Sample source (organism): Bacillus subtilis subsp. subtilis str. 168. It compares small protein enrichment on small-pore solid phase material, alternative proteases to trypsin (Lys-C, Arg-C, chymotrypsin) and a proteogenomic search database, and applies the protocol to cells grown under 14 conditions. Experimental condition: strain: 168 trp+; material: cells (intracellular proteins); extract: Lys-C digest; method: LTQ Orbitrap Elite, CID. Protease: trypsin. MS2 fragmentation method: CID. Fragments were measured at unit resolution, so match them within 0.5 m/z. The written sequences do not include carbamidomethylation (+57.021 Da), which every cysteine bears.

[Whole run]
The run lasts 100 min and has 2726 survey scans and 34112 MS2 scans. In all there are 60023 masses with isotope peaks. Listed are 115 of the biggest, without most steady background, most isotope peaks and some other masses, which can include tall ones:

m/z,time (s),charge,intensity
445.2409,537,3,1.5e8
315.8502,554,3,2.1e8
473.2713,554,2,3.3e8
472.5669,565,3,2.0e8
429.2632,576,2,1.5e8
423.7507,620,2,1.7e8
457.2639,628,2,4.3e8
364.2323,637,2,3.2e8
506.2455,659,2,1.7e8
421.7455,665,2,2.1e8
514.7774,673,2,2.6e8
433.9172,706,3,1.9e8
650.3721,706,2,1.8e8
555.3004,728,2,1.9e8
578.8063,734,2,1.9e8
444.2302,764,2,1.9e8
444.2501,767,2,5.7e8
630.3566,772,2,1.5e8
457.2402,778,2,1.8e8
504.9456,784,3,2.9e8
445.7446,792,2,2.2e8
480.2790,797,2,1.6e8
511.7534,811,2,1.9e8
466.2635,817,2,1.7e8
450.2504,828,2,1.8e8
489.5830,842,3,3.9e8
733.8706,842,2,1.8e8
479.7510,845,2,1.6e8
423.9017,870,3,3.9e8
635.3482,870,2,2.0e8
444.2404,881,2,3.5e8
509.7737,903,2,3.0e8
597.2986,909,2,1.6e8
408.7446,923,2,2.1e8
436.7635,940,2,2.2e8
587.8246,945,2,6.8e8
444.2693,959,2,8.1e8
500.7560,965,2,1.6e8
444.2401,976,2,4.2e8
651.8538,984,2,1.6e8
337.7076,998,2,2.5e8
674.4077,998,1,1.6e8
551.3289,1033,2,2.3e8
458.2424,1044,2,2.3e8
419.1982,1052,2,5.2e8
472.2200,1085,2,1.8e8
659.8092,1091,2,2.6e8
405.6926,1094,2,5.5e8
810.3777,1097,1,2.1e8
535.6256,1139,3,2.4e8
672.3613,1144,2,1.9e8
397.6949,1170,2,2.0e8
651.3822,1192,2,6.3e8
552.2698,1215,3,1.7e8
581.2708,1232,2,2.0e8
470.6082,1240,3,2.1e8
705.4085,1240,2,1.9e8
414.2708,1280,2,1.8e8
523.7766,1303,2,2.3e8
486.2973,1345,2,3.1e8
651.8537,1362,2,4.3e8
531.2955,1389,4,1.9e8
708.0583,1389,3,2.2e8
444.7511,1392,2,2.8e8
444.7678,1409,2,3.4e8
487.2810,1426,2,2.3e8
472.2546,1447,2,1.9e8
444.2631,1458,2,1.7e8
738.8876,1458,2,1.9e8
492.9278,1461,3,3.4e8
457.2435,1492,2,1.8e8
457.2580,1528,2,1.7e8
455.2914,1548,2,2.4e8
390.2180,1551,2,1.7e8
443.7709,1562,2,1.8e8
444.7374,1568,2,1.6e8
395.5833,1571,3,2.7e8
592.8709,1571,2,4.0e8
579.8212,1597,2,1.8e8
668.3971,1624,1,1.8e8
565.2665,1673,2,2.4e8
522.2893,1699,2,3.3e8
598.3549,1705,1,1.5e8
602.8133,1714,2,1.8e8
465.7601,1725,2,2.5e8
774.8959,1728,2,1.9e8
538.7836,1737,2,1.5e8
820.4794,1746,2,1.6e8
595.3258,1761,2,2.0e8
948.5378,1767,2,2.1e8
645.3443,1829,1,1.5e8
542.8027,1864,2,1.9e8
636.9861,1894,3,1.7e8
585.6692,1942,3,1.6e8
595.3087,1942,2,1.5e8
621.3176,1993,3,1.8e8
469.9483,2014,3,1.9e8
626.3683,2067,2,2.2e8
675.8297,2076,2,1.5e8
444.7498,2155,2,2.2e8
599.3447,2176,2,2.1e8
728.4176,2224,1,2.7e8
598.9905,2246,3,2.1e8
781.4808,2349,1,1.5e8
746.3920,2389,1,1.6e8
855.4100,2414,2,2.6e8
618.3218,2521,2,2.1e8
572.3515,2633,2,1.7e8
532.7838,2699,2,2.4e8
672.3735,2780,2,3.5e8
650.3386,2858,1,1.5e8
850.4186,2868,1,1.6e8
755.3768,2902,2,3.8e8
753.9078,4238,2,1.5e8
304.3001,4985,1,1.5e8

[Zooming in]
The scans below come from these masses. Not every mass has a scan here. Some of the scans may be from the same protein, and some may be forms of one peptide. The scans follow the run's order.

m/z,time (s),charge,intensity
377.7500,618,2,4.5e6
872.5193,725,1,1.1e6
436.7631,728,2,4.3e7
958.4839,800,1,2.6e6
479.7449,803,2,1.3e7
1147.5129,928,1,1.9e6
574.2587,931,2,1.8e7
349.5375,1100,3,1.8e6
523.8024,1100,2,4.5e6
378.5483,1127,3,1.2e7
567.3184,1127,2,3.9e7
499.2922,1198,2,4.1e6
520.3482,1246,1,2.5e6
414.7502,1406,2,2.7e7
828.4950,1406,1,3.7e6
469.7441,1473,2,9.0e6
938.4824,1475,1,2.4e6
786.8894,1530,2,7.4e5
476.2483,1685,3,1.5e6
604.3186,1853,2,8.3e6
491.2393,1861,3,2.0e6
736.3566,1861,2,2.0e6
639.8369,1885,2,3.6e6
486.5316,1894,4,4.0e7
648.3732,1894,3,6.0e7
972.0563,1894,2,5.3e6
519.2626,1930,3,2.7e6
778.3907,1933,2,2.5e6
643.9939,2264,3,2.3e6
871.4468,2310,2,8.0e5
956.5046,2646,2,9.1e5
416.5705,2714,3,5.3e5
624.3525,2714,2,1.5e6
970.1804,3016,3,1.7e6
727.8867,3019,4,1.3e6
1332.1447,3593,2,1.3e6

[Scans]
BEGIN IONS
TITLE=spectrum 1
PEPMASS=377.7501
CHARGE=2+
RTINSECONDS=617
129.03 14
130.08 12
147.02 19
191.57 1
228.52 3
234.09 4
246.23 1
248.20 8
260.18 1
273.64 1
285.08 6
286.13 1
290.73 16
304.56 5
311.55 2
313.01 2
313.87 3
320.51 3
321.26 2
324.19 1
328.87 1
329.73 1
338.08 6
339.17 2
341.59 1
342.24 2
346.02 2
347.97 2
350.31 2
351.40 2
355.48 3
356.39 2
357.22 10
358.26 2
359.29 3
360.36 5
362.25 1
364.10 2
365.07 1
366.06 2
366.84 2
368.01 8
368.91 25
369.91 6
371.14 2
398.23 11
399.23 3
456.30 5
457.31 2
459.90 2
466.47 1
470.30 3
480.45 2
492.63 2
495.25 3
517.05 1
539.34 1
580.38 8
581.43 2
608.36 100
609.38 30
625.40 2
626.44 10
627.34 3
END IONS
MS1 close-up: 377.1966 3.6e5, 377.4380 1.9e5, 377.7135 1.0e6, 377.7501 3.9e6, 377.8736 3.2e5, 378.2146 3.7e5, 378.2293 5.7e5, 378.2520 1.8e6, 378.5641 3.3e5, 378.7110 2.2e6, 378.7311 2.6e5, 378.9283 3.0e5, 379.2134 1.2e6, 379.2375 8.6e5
Proposed sequence: AGRIPLK [0.99]
What each peak is: 608.36 is b6, 609.38 is b6 M+1, 368.91 is p-H2O++, 147.02 is y1, 129.03 is b2, 398.23 is b4, 357.22 is y3, 626.44 is y5, 248.20 is b5++, 580.38 is a6, 285.08 is b3, 313.87 is y5++, 470.30 is y4, 627.34 is y5 M+1, 495.25 is b5, 399.23 is b4 M+1, 342.24 is y6++, 358.26 is y3 M+1

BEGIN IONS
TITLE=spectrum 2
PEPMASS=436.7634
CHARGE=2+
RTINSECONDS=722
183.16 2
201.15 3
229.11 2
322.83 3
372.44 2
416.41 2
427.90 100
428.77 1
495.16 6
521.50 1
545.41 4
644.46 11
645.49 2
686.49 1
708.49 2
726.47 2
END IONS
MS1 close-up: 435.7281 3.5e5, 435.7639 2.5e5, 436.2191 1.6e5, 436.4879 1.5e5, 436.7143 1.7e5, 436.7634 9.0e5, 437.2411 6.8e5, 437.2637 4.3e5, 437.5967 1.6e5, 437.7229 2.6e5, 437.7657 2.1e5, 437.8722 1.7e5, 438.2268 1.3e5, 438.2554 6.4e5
Proposed sequence: EVVERIK [0.99]
What each peak is: 427.90 is p-H2O++, 644.46 is y5, 545.41 is y4, 201.15 is a2, 322.83 is y5++, 416.41 is y3, 372.44 is y6++, 229.11 is b2, 708.49 is b6-H2O, 645.49 is y5 M+1

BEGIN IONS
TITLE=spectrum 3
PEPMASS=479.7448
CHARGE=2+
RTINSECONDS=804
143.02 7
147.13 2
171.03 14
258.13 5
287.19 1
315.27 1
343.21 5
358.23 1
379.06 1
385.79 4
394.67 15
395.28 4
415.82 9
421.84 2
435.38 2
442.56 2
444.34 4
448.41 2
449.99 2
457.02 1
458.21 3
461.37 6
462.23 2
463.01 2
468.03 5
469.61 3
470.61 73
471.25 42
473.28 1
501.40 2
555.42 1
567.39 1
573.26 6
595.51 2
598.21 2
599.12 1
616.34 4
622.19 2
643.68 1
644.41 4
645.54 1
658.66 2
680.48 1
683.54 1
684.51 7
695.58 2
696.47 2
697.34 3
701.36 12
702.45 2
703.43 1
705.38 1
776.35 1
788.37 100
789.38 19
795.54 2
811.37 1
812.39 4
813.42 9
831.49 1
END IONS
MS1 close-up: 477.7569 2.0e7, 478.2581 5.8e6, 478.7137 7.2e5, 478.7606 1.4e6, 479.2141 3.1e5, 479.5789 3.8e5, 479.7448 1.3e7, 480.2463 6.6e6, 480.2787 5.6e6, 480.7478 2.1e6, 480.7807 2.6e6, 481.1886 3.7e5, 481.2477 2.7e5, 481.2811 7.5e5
Proposed sequence: AVSGADDPVK [0.99]
What each peak is: 788.37 is y8, 470.61 is p-H2O++, 789.38 is y8 M+1, 394.67 is y8++, 171.03 is b2, 701.36 is y7, 143.02 is a2, 573.26 is y5, 258.13 is b3, 343.21 is y3, 616.34 is b7, 444.34 is y9++, 644.41 is y6, 812.39 is b9, 458.21 is y4, 702.45 is y7 M+1, 645.54 is y6 M+1

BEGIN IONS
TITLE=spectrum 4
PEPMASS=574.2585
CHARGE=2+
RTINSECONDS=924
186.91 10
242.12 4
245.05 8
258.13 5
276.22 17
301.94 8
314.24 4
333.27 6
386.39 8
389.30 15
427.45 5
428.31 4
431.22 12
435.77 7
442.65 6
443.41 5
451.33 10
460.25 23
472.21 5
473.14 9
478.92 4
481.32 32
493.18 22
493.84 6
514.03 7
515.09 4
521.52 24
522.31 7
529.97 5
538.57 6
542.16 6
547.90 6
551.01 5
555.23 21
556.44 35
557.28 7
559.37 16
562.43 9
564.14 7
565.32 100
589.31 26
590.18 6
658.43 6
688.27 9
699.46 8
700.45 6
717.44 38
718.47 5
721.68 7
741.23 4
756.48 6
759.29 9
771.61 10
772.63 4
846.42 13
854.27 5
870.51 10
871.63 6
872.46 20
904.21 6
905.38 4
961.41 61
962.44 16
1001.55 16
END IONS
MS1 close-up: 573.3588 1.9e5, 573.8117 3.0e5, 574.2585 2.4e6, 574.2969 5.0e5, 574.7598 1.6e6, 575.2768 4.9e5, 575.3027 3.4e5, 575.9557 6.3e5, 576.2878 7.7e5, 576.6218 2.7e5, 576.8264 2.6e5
Proposed sequence: GEDEQEALEK [0.99]
What each peak is: 565.32 is p-H2O++, 961.41 is y8, 717.44 is y6, 481.32 is y8++, 589.31 is y5, 460.25 is y4, 872.46 is b8, 276.22 is y2, 962.44 is y8 M+1, 559.37 is b5, 1001.55 is b9, 389.30 is y3, 846.42 is y7, 431.22 is b4, 186.91 is b2, 759.29 is b7, 688.27 is b6, 301.94 is b3, 699.46 is y6-H2O, 590.18 is y5 M+1, 542.16 is b5-NH3, 854.27 is b8-H2O, 718.47 is y6 M+1, 258.13 is y2-H2O, 741.23 is b7-H2O

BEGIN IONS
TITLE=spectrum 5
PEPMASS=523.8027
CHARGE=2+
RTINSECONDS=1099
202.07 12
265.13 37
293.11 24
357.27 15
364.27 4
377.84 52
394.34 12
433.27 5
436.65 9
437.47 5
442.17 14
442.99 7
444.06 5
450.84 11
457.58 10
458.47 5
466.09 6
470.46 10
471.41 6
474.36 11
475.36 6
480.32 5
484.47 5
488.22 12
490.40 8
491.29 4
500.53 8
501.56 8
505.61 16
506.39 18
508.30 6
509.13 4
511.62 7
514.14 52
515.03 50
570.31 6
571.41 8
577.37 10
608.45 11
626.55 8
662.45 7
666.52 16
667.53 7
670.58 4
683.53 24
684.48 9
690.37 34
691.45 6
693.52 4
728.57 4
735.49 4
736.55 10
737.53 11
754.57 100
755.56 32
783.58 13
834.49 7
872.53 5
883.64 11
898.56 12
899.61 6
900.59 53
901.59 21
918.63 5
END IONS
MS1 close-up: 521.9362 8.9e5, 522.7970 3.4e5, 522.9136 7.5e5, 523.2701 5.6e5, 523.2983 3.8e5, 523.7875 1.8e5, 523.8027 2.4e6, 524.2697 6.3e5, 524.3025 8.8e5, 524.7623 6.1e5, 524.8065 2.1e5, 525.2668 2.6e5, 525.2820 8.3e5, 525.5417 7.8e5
Compared with scan 1, the neutral mass is about 292.11 Da heavier. The peaks in common include that scan's y3, y4 and y5. Shifted by that mass, divided by the ion's charge: scan 1's b3 to 577.37 (b5 here), b4 to 690.37 (b6 here), b5++ to 394.34 (b7++ here), b6 to 900.59 (b8 here).
Proposed sequence: YEAGRIPLK [0.99]
What each peak is: 754.57 is y7, 900.59 is b8, 377.84 is y7++, 265.13 is a2, 690.37 is b6, 755.56 is y7 M+1, 683.53 is y6, 293.11 is b2, 901.59 is b8 M+1, 357.27 is y3, 394.34 is b7++, 450.84 is b8++, 737.53 is y7-NH3, 608.45 is y5-H2O, 883.64 is y8, 577.37 is b5, 470.46 is y4, 736.55 is y7-H2O, 684.48 is y6 M+1, 626.55 is y5, 662.45 is a6, 691.45 is b6 M+1, 872.53 is a8, 364.27 is b3

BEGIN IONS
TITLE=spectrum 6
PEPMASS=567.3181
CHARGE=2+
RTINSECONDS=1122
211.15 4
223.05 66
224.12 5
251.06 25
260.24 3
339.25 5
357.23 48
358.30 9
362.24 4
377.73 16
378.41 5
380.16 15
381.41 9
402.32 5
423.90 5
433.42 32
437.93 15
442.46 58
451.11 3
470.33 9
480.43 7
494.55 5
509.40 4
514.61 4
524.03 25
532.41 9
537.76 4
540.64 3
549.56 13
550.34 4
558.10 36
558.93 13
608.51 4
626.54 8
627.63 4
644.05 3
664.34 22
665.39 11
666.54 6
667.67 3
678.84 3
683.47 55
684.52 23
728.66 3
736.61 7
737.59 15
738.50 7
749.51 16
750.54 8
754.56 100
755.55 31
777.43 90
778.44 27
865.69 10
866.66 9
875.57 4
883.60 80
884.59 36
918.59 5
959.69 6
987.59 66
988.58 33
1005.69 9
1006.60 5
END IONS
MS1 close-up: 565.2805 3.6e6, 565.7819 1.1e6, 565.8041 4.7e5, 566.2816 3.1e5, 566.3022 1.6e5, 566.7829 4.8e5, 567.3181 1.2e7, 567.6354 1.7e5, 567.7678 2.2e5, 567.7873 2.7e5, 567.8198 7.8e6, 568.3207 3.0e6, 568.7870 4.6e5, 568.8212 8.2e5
Against scan 5, the neutral mass is about 87.03 Da heavier. Shared peaks include that scan's y3, y4, y5, y6, y7, y7++ and y8. Shifted by that mass, divided by the ion's charge: scan 5's b2 to 380.16 (b3 here), b3 to 451.11 (b4 here), b5 to 664.34 (b6 here), b6 to 777.43 (b7 here), b7++ to 437.93 (b8++ here).
Proposed sequence: SYEAGRIPLK [0.99]
What each peak is: 754.56 is y7, 777.43 is b7, 883.60 is y8, 987.59 is b9, 223.05 is a2, 442.46 is y8++, 683.47 is y6, 357.23 is y3, 558.10 is p-H2O++, 884.59 is y8 M+1, 988.58 is b9 M+1, 755.55 is y7 M+1, 778.44 is b7 M+1, 251.06 is b2, 524.03 is y9++, 684.52 is y6 M+1, 664.34 is b6, 377.73 is y7++, 437.93 is b8++, 380.16 is b3, 737.59 is y7-NH3, 665.39 is b6 M+1, 470.33 is y4, 358.30 is y3 M+1, 626.54 is y5, 738.50 is y7-NH3 M+1, 339.25 is y3-H2O, 627.63 is y5 M+1, 362.24 is b3-H2O, 451.11 is b4, 260.24 is y2

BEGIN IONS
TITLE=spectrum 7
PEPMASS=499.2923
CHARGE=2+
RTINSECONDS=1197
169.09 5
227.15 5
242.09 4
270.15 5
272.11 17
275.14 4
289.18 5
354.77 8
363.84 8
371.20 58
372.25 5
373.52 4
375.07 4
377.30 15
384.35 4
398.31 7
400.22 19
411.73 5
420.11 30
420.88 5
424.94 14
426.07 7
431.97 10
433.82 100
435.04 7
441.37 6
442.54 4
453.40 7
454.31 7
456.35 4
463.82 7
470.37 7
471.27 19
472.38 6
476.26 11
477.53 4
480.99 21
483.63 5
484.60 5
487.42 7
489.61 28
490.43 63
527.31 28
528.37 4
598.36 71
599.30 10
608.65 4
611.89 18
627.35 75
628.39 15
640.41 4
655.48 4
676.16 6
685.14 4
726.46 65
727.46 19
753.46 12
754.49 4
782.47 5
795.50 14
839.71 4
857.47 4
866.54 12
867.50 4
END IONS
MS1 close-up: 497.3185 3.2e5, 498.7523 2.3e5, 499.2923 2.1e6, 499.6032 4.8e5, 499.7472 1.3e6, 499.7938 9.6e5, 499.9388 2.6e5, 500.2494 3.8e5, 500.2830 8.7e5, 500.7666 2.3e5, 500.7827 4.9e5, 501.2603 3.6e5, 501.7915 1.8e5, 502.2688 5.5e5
Proposed sequence: TGLQARPAAL [0.99]
What each peak is: 433.82 is b9++, 627.35 is b6, 598.36 is y6, 726.46 is y7, 490.43 is p-H2O++, 371.20 is y4, 420.11 is y8++, 527.31 is y5, 727.46 is y7 M+1, 400.22 is b4, 471.27 is b5, 272.11 is b3, 628.39 is b6 M+1, 795.50 is b8, 866.54 is b9, 599.30 is y6 M+1, 472.38 is b5 M+1, 528.37 is y5 M+1, 867.50 is b9 M+1

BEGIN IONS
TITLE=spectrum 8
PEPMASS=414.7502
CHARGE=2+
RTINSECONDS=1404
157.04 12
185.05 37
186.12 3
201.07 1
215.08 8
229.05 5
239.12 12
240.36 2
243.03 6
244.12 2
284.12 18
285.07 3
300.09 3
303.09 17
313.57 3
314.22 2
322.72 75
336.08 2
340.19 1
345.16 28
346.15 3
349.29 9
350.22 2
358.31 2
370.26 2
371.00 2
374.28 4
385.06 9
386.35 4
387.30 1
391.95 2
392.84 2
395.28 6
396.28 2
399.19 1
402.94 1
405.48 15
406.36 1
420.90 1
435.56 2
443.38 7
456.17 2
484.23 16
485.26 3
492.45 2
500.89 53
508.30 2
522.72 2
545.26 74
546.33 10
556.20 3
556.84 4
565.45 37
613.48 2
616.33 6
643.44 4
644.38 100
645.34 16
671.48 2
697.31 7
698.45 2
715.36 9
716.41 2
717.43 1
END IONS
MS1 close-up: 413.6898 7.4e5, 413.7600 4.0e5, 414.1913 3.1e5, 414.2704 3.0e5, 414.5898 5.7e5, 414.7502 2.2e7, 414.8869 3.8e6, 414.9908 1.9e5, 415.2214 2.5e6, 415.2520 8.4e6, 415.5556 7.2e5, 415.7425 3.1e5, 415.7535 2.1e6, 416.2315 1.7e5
Proposed sequence: LAVEAGRL [0.98]
What each peak is: 644.38 is y6, 322.72 is y6++, 545.26 is y5, 185.05 is b2, 345.16 is y3, 284.12 is b3, 484.23 is b5, 645.34 is y6 M+1, 405.48 is p-H2O++, 157.04 is a2, 546.33 is y5 M+1, 349.29 is b7++ or y7-H2O++, 715.36 is y7, 485.26 is b5 M+1, 716.41 is y7 M+1, 358.31 is y7++

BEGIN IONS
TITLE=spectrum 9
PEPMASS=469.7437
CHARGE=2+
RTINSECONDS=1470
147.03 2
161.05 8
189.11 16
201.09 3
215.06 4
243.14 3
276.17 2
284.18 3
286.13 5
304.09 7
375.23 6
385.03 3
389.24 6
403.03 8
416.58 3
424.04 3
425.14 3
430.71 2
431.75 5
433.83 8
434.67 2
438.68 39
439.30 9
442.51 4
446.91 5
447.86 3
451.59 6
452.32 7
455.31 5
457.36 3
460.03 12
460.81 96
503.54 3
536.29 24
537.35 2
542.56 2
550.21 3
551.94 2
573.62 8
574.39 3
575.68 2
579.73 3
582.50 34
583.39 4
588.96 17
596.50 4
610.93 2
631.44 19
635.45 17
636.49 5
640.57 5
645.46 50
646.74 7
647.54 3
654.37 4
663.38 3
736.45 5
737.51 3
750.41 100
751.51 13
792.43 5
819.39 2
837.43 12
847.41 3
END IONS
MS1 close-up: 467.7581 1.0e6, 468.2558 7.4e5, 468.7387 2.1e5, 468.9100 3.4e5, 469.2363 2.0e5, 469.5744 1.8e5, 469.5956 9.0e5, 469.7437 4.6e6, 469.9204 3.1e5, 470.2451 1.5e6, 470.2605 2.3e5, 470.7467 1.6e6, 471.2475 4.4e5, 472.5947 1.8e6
Proposed sequence: TSDVFLEK [0.99]
What each peak is: 750.41 is y6, 460.81 is p-H2O++, 536.29 is y4, 635.45 is y5, 189.11 is b2, 751.51 is y6 M+1, 837.43 is y7, 161.05 is a2, 304.09 is b3, 375.23 is a4, 389.24 is y3, 792.43 is b7, 636.49 is y5 M+1, 286.13 is b3-H2O, 550.21 is b5, 663.38 is b6, 537.35 is y4 M+1, 819.39 is y7-H2O, 147.03 is y1

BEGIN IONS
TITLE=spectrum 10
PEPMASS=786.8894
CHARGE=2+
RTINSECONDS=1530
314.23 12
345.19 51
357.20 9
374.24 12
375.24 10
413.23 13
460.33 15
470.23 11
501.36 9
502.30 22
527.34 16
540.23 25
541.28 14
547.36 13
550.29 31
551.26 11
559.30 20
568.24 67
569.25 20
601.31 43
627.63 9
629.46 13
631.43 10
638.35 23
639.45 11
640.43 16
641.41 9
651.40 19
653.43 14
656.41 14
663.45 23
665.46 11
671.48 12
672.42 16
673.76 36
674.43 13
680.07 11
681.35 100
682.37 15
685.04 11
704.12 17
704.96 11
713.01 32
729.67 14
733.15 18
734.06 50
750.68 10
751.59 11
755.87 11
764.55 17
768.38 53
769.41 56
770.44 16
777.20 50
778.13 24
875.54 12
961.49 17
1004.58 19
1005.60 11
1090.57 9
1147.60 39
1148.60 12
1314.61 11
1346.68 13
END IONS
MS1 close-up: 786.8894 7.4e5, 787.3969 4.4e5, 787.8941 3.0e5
Proposed sequence: LIAQGEDEQEALEK [0.80]
What each peak is: 1147.60 is y10, 673.76 is y12++, 638.35 is y11++, 961.49 is y8, 460.33 is y4, 1346.68 is y12, 1148.60 is y10 M+1, 1090.57 is y9

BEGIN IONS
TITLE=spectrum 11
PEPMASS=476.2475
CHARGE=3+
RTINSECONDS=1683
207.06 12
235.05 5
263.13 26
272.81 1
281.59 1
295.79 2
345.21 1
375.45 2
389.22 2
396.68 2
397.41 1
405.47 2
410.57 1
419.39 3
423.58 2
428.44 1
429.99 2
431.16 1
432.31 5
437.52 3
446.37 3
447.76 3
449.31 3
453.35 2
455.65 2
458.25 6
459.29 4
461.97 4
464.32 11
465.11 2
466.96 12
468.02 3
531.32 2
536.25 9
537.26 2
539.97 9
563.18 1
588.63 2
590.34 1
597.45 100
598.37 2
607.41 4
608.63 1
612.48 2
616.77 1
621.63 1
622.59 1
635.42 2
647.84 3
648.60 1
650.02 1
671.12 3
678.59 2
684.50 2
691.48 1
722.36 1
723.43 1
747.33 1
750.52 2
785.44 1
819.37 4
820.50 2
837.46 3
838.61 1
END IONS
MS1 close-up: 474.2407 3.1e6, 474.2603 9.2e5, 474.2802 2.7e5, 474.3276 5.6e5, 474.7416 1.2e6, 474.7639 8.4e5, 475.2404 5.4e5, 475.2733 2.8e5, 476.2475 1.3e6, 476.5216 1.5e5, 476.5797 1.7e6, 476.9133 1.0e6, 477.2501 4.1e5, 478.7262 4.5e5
Against scan 9, this peptide measures about 488.25 Da heavier. Shared peaks include scan 9's y4, y5, y6 and y7.
Proposed sequence: ANRFTSDVFLEK [0.80]
What each peak is: 536.25 is y4, 446.37 is b8++, 419.39 is y7++, 837.46 is y7, 396.68 is b7++, 635.42 is y5, 295.79 is b5++, 750.52 is y6, 537.26 is y4 M+1, 838.61 is y7 M+1

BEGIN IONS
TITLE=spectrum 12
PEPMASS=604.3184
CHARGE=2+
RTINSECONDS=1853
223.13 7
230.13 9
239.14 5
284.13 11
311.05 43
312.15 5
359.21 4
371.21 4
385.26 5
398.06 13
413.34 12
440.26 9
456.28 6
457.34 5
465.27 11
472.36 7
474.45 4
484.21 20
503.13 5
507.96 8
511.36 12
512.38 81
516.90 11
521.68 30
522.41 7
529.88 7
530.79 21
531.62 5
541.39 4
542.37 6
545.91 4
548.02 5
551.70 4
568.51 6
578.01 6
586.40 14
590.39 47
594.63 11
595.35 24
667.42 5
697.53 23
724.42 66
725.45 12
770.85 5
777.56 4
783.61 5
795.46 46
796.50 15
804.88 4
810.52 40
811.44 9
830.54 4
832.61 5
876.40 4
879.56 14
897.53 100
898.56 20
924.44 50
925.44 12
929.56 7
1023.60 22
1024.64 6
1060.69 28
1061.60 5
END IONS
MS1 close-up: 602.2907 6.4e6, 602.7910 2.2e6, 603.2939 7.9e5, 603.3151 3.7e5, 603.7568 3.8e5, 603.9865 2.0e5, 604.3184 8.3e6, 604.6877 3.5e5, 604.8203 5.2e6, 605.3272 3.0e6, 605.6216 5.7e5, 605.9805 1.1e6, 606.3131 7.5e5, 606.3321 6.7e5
Against scan 8, this peptide measures about 379.14 Da heavier. The peaks in common include that scan's b3 and b5. Moved by the same mass, divided by the ion's charge: that scan's y3 to 724.42 (y6 here), y5 to 924.44 (y8 here), y6 to 1023.60 (y9 here), y6++ to 512.38 (y9++ here), y7++ to 548.02 (y10++ here).
Proposed sequence: LAVEAGRLSYE [0.99]
What each peak is: 897.53 is b9, 512.38 is y9++, 724.42 is y6, 924.44 is y8, 795.46 is y7, 311.05 is y2, 810.52 is b8, 1060.69 is b10, 595.35 is p-H2O++, 697.53 is b7, 1023.60 is y9, 484.21 is b5, 898.56 is b9 M+1, 796.50 is y7 M+1, 879.56 is b9-H2O, 398.06 is y3, 511.36 is y4, 925.44 is y8 M+1, 413.34 is b4, 725.45 is y6 M+1, 284.13 is b3, 811.44 is b8 M+1, 1024.64 is y9 M+1, 1061.60 is b10 M+1, 548.02 is y10++, 667.42 is y5, 385.26 is a4, 541.39 is b6, 777.56 is y7-H2O

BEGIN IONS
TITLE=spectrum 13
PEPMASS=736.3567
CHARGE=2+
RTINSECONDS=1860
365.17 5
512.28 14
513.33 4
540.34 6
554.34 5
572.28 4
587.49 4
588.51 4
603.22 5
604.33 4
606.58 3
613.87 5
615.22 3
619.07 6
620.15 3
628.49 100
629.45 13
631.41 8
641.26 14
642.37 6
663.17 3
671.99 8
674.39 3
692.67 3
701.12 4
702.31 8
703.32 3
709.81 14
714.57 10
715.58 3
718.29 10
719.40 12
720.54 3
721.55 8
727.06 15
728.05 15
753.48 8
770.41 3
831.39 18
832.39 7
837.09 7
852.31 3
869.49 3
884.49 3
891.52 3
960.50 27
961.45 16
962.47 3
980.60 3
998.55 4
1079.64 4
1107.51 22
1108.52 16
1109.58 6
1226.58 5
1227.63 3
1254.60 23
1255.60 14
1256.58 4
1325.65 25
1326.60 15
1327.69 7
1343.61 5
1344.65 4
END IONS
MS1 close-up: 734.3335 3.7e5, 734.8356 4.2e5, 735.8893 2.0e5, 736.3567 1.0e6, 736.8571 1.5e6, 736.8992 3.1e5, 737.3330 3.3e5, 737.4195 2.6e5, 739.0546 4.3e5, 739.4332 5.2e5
Proposed sequence: SETREVEEFFAK [0.99]
What each peak is: 628.49 is y10++, 960.50 is b8, 1325.65 is b11, 1254.60 is b10, 1107.51 is b9, 831.39 is b7, 961.45 is b8 M+1, 1108.52 is b9 M+1, 1326.60 is b11 M+1, 512.28 is y4, 641.26 is y5, 1255.60 is y10, 702.31 is b6, 832.39 is b7 M+1, 642.37 is y5 M+1, 1226.58 is a10, 365.17 is y3, 603.22 is b5, 998.55 is y8, 513.33 is y4 M+1, 1256.58 is y10 M+1, 703.32 is b6 M+1, 770.41 is y6, 674.39 is a6, 869.49 is y7

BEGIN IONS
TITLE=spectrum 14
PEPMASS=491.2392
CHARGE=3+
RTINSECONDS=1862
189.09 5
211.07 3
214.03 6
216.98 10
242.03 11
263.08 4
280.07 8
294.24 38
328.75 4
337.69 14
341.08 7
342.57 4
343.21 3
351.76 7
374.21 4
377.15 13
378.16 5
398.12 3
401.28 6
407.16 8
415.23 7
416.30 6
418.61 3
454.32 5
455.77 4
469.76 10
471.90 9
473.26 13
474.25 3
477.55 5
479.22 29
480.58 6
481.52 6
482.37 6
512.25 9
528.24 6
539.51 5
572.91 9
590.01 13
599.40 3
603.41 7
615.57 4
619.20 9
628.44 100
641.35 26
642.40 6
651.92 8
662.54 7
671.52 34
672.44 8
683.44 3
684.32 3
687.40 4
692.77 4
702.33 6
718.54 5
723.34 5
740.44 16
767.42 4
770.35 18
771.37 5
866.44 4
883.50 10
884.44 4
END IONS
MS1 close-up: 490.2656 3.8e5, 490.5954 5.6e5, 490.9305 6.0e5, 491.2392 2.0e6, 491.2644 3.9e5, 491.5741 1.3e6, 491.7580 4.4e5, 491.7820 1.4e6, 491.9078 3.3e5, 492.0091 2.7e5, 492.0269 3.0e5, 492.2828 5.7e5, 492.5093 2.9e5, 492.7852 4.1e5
The same neutral mass as scan 13, in a different charge state and at about the same time. Shared peaks include scan 13's b6, y4, y5, y6 and y10++.
Proposed sequence: SETREVEEFFAK [0.98]
What each peak is: 628.44 is y10++, 641.35 is y5, 770.35 is y6, 377.15 is y6-NH3++ or y6-H2O++, 216.98 is b2, 471.90 is b8-H2O++, 512.25 is y4, 351.76 is b6++, 702.33 is b6, 642.40 is y5 M+1, 771.37 is y6 M+1, 189.09 is a2, 692.77 is y11++

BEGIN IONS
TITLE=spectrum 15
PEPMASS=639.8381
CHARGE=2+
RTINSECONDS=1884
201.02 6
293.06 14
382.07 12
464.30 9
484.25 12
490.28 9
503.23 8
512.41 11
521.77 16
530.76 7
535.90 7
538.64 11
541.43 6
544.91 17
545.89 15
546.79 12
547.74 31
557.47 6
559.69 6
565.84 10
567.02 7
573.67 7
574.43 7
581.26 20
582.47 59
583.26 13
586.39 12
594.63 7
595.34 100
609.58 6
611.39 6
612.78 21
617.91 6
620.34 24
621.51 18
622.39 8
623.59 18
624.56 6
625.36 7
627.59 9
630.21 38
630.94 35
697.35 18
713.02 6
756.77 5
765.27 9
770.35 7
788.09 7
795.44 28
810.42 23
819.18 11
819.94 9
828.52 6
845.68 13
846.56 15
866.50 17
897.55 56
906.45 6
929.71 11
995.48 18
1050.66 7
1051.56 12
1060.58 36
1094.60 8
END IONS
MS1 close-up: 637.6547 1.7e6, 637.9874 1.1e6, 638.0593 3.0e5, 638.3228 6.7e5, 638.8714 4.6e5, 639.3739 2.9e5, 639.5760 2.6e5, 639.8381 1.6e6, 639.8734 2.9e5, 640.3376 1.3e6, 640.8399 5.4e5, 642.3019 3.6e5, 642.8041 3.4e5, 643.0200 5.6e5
Against scan 12, this peptide measures about 71.04 Da heavier. The peaks in common include that scan's b5, b6, b7, b8, b9 and b10. Moved by the same mass: that scan's y2 to 382.07 (y3 here), y4 to 582.47 (y5 here), y6 to 795.44 (y7 here), y7 to 866.50 (y8 here), y8 to 995.48 (y9 here).
Proposed sequence: LAVEAGRLSYEA [0.99]
What each peak is: 595.34 is b11++, 582.47 is y5, 897.55 is b9, 1060.58 is b10, 630.94 is p-H2O++, 547.74 is y10++, 795.44 is y7, 810.42 is b8, 697.35 is b7, 995.48 is y9, 866.50 is y8, 382.07 is y3, 484.25 is b5, 1094.60 is y10, 530.76 is b10++, 201.02 is y2-H2O, 541.43 is b6

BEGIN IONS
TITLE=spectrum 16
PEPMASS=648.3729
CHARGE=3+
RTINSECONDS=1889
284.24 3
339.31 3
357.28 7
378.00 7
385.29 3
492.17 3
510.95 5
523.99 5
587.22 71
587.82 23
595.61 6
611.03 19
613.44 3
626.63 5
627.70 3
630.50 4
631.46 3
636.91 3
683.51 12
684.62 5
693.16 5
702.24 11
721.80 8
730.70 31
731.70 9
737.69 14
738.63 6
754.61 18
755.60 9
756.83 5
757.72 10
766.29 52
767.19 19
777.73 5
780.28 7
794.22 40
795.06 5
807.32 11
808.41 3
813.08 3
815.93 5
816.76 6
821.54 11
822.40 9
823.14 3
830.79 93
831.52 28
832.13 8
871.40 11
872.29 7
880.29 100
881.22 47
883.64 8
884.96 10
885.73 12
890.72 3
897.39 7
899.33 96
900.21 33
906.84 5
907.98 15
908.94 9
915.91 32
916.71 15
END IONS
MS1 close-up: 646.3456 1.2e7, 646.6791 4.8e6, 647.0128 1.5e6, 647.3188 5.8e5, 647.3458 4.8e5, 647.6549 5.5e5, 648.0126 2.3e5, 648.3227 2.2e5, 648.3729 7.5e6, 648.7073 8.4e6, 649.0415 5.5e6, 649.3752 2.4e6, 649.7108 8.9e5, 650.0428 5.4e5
Relative to scan 12, this peptide measures about 735.47 Da heavier. Recurring here: scan 12's b3 and b9. Moved by the same mass, divided by the ion's charge: that scan's y9++ to 880.29 (y16++ here), y10++ to 915.91 (y17++ here).
Proposed sequence: LAVEAGRLSYEAGRIPLK [0.99]
What each peak is: 880.29 is y16++, 899.33 is b17++, 830.79 is y15++, 587.22 is y16+++, 766.29 is y14++, 794.22 is b15++, 915.91 is y17++, 730.70 is y13++, 611.03 is y17+++, 754.61 is y7, 737.69 is b14++, 683.51 is y6, 702.24 is y12++, 821.54 is y15-H2O++, 755.60 is y7 M+1, 883.64 is y8, 897.39 is b9, 357.28 is y3, 684.62 is y6 M+1, 284.24 is b3

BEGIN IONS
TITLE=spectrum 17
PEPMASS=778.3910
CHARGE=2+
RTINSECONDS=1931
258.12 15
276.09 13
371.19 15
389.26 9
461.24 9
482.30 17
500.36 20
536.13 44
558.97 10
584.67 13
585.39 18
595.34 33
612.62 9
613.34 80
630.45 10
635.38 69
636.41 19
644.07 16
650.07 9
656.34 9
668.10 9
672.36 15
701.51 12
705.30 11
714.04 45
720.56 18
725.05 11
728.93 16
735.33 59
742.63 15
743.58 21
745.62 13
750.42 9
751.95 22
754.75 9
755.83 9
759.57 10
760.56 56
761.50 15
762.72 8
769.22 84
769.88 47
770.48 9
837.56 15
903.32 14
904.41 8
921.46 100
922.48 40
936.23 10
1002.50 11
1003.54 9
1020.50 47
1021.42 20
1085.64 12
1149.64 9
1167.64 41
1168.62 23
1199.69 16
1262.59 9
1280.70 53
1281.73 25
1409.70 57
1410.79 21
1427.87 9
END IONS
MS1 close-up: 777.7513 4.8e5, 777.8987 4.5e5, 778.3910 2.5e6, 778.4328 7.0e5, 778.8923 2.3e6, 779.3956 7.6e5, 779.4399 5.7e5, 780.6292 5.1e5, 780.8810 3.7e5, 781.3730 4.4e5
Against scan 9, this peptide measures about 617.29 Da heavier. The peaks in common include scan 9's y3, y5, y6 and y7. Moved by the same mass: scan 9's b3 to 921.46 (b8 here), b5 to 1167.64 (b10 here), b6 to 1280.70 (b11 here), b7 to 1409.70 (b12 here).
Proposed sequence: EANRFTSDVFLEK [0.99]
What each peak is: 921.46 is b8, 769.22 is p-H2O++, 635.38 is y5, 1409.70 is b12, 1280.70 is b11, 1020.50 is b9, 714.04 is y12++, 1167.64 is b10, 922.48 is b8 M+1, 1281.73 is b11 M+1, 1168.62 is b10 M+1, 1410.79 is b12 M+1, 1021.42 is b9 M+1, 636.41 is y5 M+1, 837.56 is y7, 276.09 is y2, 1085.64 is y9, 1002.50 is b9-H2O, 389.26 is y3, 1149.64 is b10-H2O, 1262.59 is b11-H2O, 1003.54 is b9-H2O M+1, 750.42 is y6

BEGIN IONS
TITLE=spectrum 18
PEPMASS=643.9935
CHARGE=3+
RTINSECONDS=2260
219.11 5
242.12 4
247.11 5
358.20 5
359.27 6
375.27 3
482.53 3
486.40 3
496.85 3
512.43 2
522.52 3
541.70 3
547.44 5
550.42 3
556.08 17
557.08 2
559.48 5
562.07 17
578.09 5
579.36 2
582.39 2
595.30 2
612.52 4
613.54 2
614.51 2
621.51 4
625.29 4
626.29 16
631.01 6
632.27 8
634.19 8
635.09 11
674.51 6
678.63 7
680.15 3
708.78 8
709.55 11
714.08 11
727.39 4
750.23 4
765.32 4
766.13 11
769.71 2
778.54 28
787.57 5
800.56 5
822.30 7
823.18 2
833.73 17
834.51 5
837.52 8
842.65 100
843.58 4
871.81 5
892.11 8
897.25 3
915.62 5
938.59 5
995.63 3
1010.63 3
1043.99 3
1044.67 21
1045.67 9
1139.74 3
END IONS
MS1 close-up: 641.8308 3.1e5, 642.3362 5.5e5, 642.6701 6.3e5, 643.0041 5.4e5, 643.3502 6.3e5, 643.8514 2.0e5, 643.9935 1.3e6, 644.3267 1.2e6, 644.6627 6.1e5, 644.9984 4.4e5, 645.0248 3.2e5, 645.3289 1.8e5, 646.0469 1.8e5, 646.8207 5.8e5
Compared with scan 17, the neutral mass is about 374.19 Da heavier. Shared peaks include scan 17's y5, y7 and y12++.
Proposed sequence: FVQEANRFTSDVFLEK [0.99]
What each peak is: 842.65 is y14++, 778.54 is y13++, 556.08 is y14-H2O+++, 833.73 is y14-H2O++ or y14-NH3++, 562.07 is y14+++, 635.09 is y5, 714.08 is y12++, 837.52 is y7, 892.11 is y15++, 358.20 is b3-NH3, 219.11 is a2, 247.11 is b2, 938.59 is y8, 621.51 is y10++, 496.85 is b8++, 375.27 is b3

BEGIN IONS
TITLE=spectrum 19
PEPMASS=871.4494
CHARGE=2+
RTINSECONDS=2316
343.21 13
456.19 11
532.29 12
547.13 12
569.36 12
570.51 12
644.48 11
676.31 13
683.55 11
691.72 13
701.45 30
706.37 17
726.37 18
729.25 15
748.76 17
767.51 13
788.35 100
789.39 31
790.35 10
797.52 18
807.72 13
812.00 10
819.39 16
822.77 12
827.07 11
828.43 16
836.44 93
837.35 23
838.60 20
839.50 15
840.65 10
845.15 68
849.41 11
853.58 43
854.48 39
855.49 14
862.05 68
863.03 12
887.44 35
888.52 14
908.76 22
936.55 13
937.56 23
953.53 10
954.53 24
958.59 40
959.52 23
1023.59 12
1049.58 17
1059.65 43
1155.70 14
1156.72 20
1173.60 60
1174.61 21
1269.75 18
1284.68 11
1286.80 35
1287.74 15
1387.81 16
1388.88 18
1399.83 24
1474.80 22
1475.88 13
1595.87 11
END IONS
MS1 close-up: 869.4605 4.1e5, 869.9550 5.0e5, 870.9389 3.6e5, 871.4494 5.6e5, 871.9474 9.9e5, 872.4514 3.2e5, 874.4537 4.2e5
Compared with scan 3, the neutral mass is about 783.41 Da heavier. The peaks in common include that scan's y6, y7 and y8. Shifted by that mass: that scan's b2 to 954.53 (b10 here), b9 to 1595.87 (b17 here).
Proposed sequence: ADGVLLNTAVSGADDPVK [0.99]
What each peak is: 788.35 is y8, 862.05 is p-H2O++, 1173.60 is y12, 1059.65 is y11, 958.59 is y10, 887.44 is y9, 1286.80 is y13, 789.39 is y8 M+1, 701.45 is y7, 1399.83 is y14 or b15, 954.53 is b10, 937.56 is b10-NH3, 959.52 is y10 M+1, 1174.61 is y12 M+1, 1156.72 is y12-NH3, 1269.75 is y13-NH3, 1287.74 is y13 M+1, 1155.70 is y12-H2O, 888.52 is y9 M+1, 343.21 is b4 or y3, 936.55 is b10-H2O, 767.51 is b8-NH3, 569.36 is b6, 1023.59 is b11-H2O, 644.48 is y6, 1284.68 is b14, 683.55 is b7, 456.19 is b5, 1595.87 is b17

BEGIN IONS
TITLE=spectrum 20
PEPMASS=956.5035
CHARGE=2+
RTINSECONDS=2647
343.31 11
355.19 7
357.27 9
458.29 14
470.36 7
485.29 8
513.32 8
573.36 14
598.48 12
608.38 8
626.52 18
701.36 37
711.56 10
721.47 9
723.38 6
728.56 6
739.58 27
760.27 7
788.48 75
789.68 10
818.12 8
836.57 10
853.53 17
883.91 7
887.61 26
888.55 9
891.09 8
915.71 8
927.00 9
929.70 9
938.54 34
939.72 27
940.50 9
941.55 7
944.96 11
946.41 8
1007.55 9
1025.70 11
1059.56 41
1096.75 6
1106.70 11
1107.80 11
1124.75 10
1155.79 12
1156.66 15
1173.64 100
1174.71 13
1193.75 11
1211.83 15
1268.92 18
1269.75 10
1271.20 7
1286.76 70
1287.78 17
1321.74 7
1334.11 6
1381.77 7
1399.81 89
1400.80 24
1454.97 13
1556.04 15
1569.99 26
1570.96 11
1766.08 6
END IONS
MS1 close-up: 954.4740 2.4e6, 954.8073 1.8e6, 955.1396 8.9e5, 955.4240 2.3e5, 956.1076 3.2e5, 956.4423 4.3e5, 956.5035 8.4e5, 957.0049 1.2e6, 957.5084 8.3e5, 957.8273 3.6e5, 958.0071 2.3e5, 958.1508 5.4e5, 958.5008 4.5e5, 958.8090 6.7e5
Compared with scan 19, the neutral mass is about 170.11 Da heavier. The peaks in common include that scan's y7, y8, y9, y11, y12 and y13. Moved by the same mass: scan 19's b5 to 626.52 (b7 here), b6 to 739.58 (b8 here), b7 to 853.53 (b9 here), b10 to 1124.75 (b12 here), b14 to 1454.97 (b16 here).
Proposed sequence: LGADGVLLNTAVSGADDPVK [0.99]
What each peak is: 1173.64 is y12, 1399.81 is y14, 788.48 is y8, 1286.76 is y13, 1059.56 is y11, 701.36 is y7, 739.58 is b8, 887.61 is y9, 1569.99 is b17, 1400.80 is y14 M+1, 1268.92 is b14, 626.52 is b7, 1287.78 is y13 M+1, 853.53 is b9, 1556.04 is y16, 1156.66 is y12-NH3, 1211.83 is b13, 573.36 is y5, 458.29 is y4, 1174.71 is y12 M+1, 1454.97 is b16, 598.48 is a7, 1107.80 is b12-NH3, 1193.75 is b13-H2O, 1570.96 is b17 M+1, 1025.70 is b11, 343.31 is y3, 1106.70 is b12-H2O, 1124.75 is b12, 711.56 is a8, 1269.75 is b14 M+1, 836.57 is b9-NH3, 721.47 is b8-H2O, 888.55 is y9 M+1, 1007.55 is b11-H2O, 357.27 is b4, 513.32 is b6, 891.09 is y19-H2O++, 608.38 is b7-H2O, 485.29 is a6, 1321.74 is b15-H2O, 1381.77 is y14-H2O, 1096.75 is a12, 1766.08 is b19

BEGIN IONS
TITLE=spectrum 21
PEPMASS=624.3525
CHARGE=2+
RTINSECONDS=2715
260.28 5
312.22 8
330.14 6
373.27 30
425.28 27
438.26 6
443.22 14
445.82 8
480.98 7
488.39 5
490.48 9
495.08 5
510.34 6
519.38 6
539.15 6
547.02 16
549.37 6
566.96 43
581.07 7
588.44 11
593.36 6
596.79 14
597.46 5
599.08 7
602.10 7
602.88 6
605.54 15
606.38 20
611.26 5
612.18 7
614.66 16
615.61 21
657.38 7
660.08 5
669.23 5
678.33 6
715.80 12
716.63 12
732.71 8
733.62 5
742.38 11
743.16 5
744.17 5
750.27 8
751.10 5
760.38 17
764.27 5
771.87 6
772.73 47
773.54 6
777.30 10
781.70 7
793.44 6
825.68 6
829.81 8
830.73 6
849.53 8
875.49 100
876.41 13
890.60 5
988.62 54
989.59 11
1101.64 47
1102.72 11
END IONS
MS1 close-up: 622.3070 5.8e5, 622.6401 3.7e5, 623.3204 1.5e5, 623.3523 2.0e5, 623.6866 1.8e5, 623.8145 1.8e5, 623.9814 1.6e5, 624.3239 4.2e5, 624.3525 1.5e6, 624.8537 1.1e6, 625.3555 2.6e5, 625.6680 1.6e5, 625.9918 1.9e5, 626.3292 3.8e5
Proposed sequence: DLERFVDIIK [0.99]
What each peak is: 875.49 is b7, 988.62 is b8, 1101.64 is b9, 566.96 is y9++, 373.27 is y3, 615.61 is p-H2O++, 760.38 is b6, 876.41 is b7 M+1, 1102.72 is b9 M+1, 989.59 is b8 M+1, 742.38 is b6-H2O, 445.82 is y7++, 510.34 is y8++, 330.14 is a3, 260.28 is y2, 488.39 is y4, 890.60 is y7

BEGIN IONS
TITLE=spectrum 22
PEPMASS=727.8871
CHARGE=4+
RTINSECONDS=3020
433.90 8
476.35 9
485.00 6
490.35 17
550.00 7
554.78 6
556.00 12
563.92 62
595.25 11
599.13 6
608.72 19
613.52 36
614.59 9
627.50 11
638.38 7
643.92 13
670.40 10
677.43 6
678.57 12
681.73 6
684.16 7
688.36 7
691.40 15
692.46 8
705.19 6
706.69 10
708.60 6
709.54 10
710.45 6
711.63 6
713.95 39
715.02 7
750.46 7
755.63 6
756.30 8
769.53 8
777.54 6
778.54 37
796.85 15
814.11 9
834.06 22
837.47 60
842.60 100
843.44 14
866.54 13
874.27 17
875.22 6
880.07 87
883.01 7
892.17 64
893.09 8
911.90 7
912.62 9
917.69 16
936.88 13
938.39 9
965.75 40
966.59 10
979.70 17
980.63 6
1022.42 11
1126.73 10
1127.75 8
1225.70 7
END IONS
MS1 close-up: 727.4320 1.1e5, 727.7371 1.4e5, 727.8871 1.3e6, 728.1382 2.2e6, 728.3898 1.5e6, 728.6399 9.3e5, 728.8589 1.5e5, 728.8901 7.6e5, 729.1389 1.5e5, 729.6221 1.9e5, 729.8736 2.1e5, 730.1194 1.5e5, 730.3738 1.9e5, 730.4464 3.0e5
Against scan 18, the neutral mass is about 978.56 Da heavier. Recurring here: that scan's y7, y8, y12++, y13++, y14++ and y15++. Moved by the same mass: scan 18's b2 to 1225.70 (b12 here).
Proposed sequence: TGLQARPAALFVQEANRFTSDVFLEK [0.99]
What each peak is: 842.60 is y14++, 880.07 is y23+++, 892.17 is y15++, 563.92 is b11++, 837.47 is y7, 965.75 is y16++, 713.95 is y12++, 778.54 is y13++, 613.52 is b12++, 490.35 is b10++, 979.70 is b10, 917.69 is y24+++, 936.88 is y25+++, 866.54 is b9, 678.57 is y11++, 627.50 is b6, 1022.42 is y17++, 595.25 is y15+++, 1126.73 is b11, 912.62 is b17++, 938.39 is y8, 433.90 is b9++, 1127.75 is b11 M+1, 750.46 is y6, 1225.70 is b12, 883.01 is y15-H2O++, 677.43 is b13++, 980.63 is b10 M+1

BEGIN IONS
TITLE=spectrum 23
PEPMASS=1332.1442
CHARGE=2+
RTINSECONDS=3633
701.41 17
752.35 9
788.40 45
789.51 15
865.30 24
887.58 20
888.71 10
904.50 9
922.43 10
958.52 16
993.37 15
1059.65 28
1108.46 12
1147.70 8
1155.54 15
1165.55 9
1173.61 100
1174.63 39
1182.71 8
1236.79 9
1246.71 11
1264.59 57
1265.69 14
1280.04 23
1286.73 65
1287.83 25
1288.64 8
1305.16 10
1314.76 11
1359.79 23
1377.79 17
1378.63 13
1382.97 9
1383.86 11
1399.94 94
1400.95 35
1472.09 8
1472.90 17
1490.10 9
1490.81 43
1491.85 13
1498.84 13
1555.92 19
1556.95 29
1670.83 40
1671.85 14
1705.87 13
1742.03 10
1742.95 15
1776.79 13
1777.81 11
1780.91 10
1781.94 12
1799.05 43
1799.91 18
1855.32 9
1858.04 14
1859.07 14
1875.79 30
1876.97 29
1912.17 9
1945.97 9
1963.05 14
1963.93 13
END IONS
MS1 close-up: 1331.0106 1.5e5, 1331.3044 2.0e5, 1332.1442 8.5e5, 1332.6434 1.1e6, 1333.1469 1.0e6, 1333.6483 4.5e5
Against scan 20, the neutral mass is about 751.28 Da heavier. The peaks in common include scan 20's y7, y8, y9, y11, y12, y13, y14 and y16. Moved by the same mass: that scan's b4 to 1108.46 (b11 here), b6 to 1264.59 (b13 here), b7 to 1377.79 (b14 here), b8 to 1490.81 (b15 here), b11 to 1776.79 (b18 here).
Proposed sequence: DAAYAMELGADGVLLNTAVSGADDPVK [0.99]
What each peak is: 1173.61 is y12, 1399.94 is y14, 1286.73 is y13, 1264.59 is b13, 788.40 is y8, 1799.05 is y19, 1490.81 is b15, 1670.83 is y17, 1174.63 is y12 M+1, 1400.95 is y14 M+1, 1059.65 is y11, 1287.83 is y13 M+1, 865.30 is b8, 887.58 is y9, 1555.92 is y16, 1799.91 is y19 M+1, 1377.79 is b14, 701.41 is y7, 958.52 is y10, 789.51 is y8 M+1, 993.37 is b10, 1963.05 is b20, 1859.07 is b19-H2O M+1, 1858.04 is b19-H2O, 1671.85 is y17 M+1, 1265.69 is b13 M+1, 1963.93 is b20 M+1, 1498.84 is y15, 1491.85 is b15 M+1, 1378.63 is b14 M+1, 1705.87 is b17, 1776.79 is b18, 1108.46 is b11, 1781.94 is y19-NH3, 1777.81 is b18 M+1, 888.71 is y9 M+1, 922.43 is b9, 1742.03 is y18, 904.50 is b9-H2O, 752.35 is b7, 1912.17 is y20, 1945.97 is b20-NH3, 1165.55 is b12

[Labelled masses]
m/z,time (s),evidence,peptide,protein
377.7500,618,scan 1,AGRIPLK,thiG
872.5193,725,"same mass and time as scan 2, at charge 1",EVVERIK,greA
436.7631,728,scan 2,EVVERIK,greA
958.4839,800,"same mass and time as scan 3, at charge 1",AVSGADDPVK,thiG
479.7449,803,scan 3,AVSGADDPVK,thiG
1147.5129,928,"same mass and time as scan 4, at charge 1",GEDEQEALEK,crh
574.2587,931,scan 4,GEDEQEALEK,crh
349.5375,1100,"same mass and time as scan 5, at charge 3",YEAGRIPLK,thiG
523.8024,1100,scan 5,YEAGRIPLK,thiG
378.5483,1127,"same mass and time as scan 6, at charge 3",SYEAGRIPLK,thiG
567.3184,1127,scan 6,SYEAGRIPLK,thiG
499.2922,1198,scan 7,TGLQARPAAL,crh
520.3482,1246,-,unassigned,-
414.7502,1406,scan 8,LAVEAGRL,thiG
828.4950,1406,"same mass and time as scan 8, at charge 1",LAVEAGRL,thiG
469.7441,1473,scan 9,TSDVFLEK,crh
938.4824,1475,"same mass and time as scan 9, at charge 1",TSDVFLEK,crh
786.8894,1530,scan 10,LIAQGEDEQEALEK (uncertain),"crh, if the peptide is right"
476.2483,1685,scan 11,ANRFTSDVFLEK (uncertain),"crh, if the peptide is right"
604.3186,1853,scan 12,LAVEAGRLSYE,thiG
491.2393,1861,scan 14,SETREVEEFFAK,purB
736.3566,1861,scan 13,SETREVEEFFAK,purB
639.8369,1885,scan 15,LAVEAGRLSYEA,thiG
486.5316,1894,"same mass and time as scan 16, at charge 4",LAVEAGRLSYEAGRIPLK,thiG
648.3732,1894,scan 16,LAVEAGRLSYEAGRIPLK,thiG
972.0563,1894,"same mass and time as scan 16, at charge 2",LAVEAGRLSYEAGRIPLK,thiG
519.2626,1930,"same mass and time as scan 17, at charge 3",EANRFTSDVFLEK,crh
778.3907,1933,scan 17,EANRFTSDVFLEK,crh
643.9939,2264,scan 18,FVQEANRFTSDVFLEK,crh
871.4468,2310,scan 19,ADGVLLNTAVSGADDPVK,thiG
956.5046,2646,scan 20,LGADGVLLNTAVSGADDPVK,thiG
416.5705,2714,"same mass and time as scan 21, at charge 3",DLERFVDIIK,purB
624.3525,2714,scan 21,DLERFVDIIK,purB
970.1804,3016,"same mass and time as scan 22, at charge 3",TGLQARPAALFVQEANRFTSDVFLEK,crh
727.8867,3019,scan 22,TGLQARPAALFVQEANRFTSDVFLEK,crh
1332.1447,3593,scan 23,DAAYAMELGADGVLLNTAVSGADDPVK,thiG

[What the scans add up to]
- Scans 1, 3, 5, 6, 8, 12, 15, 16, 19, 20 and 23: 11 peptides of Thiazole synthase (thiG, O31618). These scans cover residues 192-218 and 225-242 of its 256 residues.
- Scans 4, 7, 9, 17, 18 and 22: 6 peptides of HPr-like protein Crh (crh, O06976). These scans cover residues 12-37 and 67-76 of its 85 residues. Scans 10 and 11 may belong here too.
- Scans 13, 14 and 21: 2 peptides of Adenylosuccinate lyase (purB, P12047). These scans cover residues 116-125 and 246-257 of its 431 residues.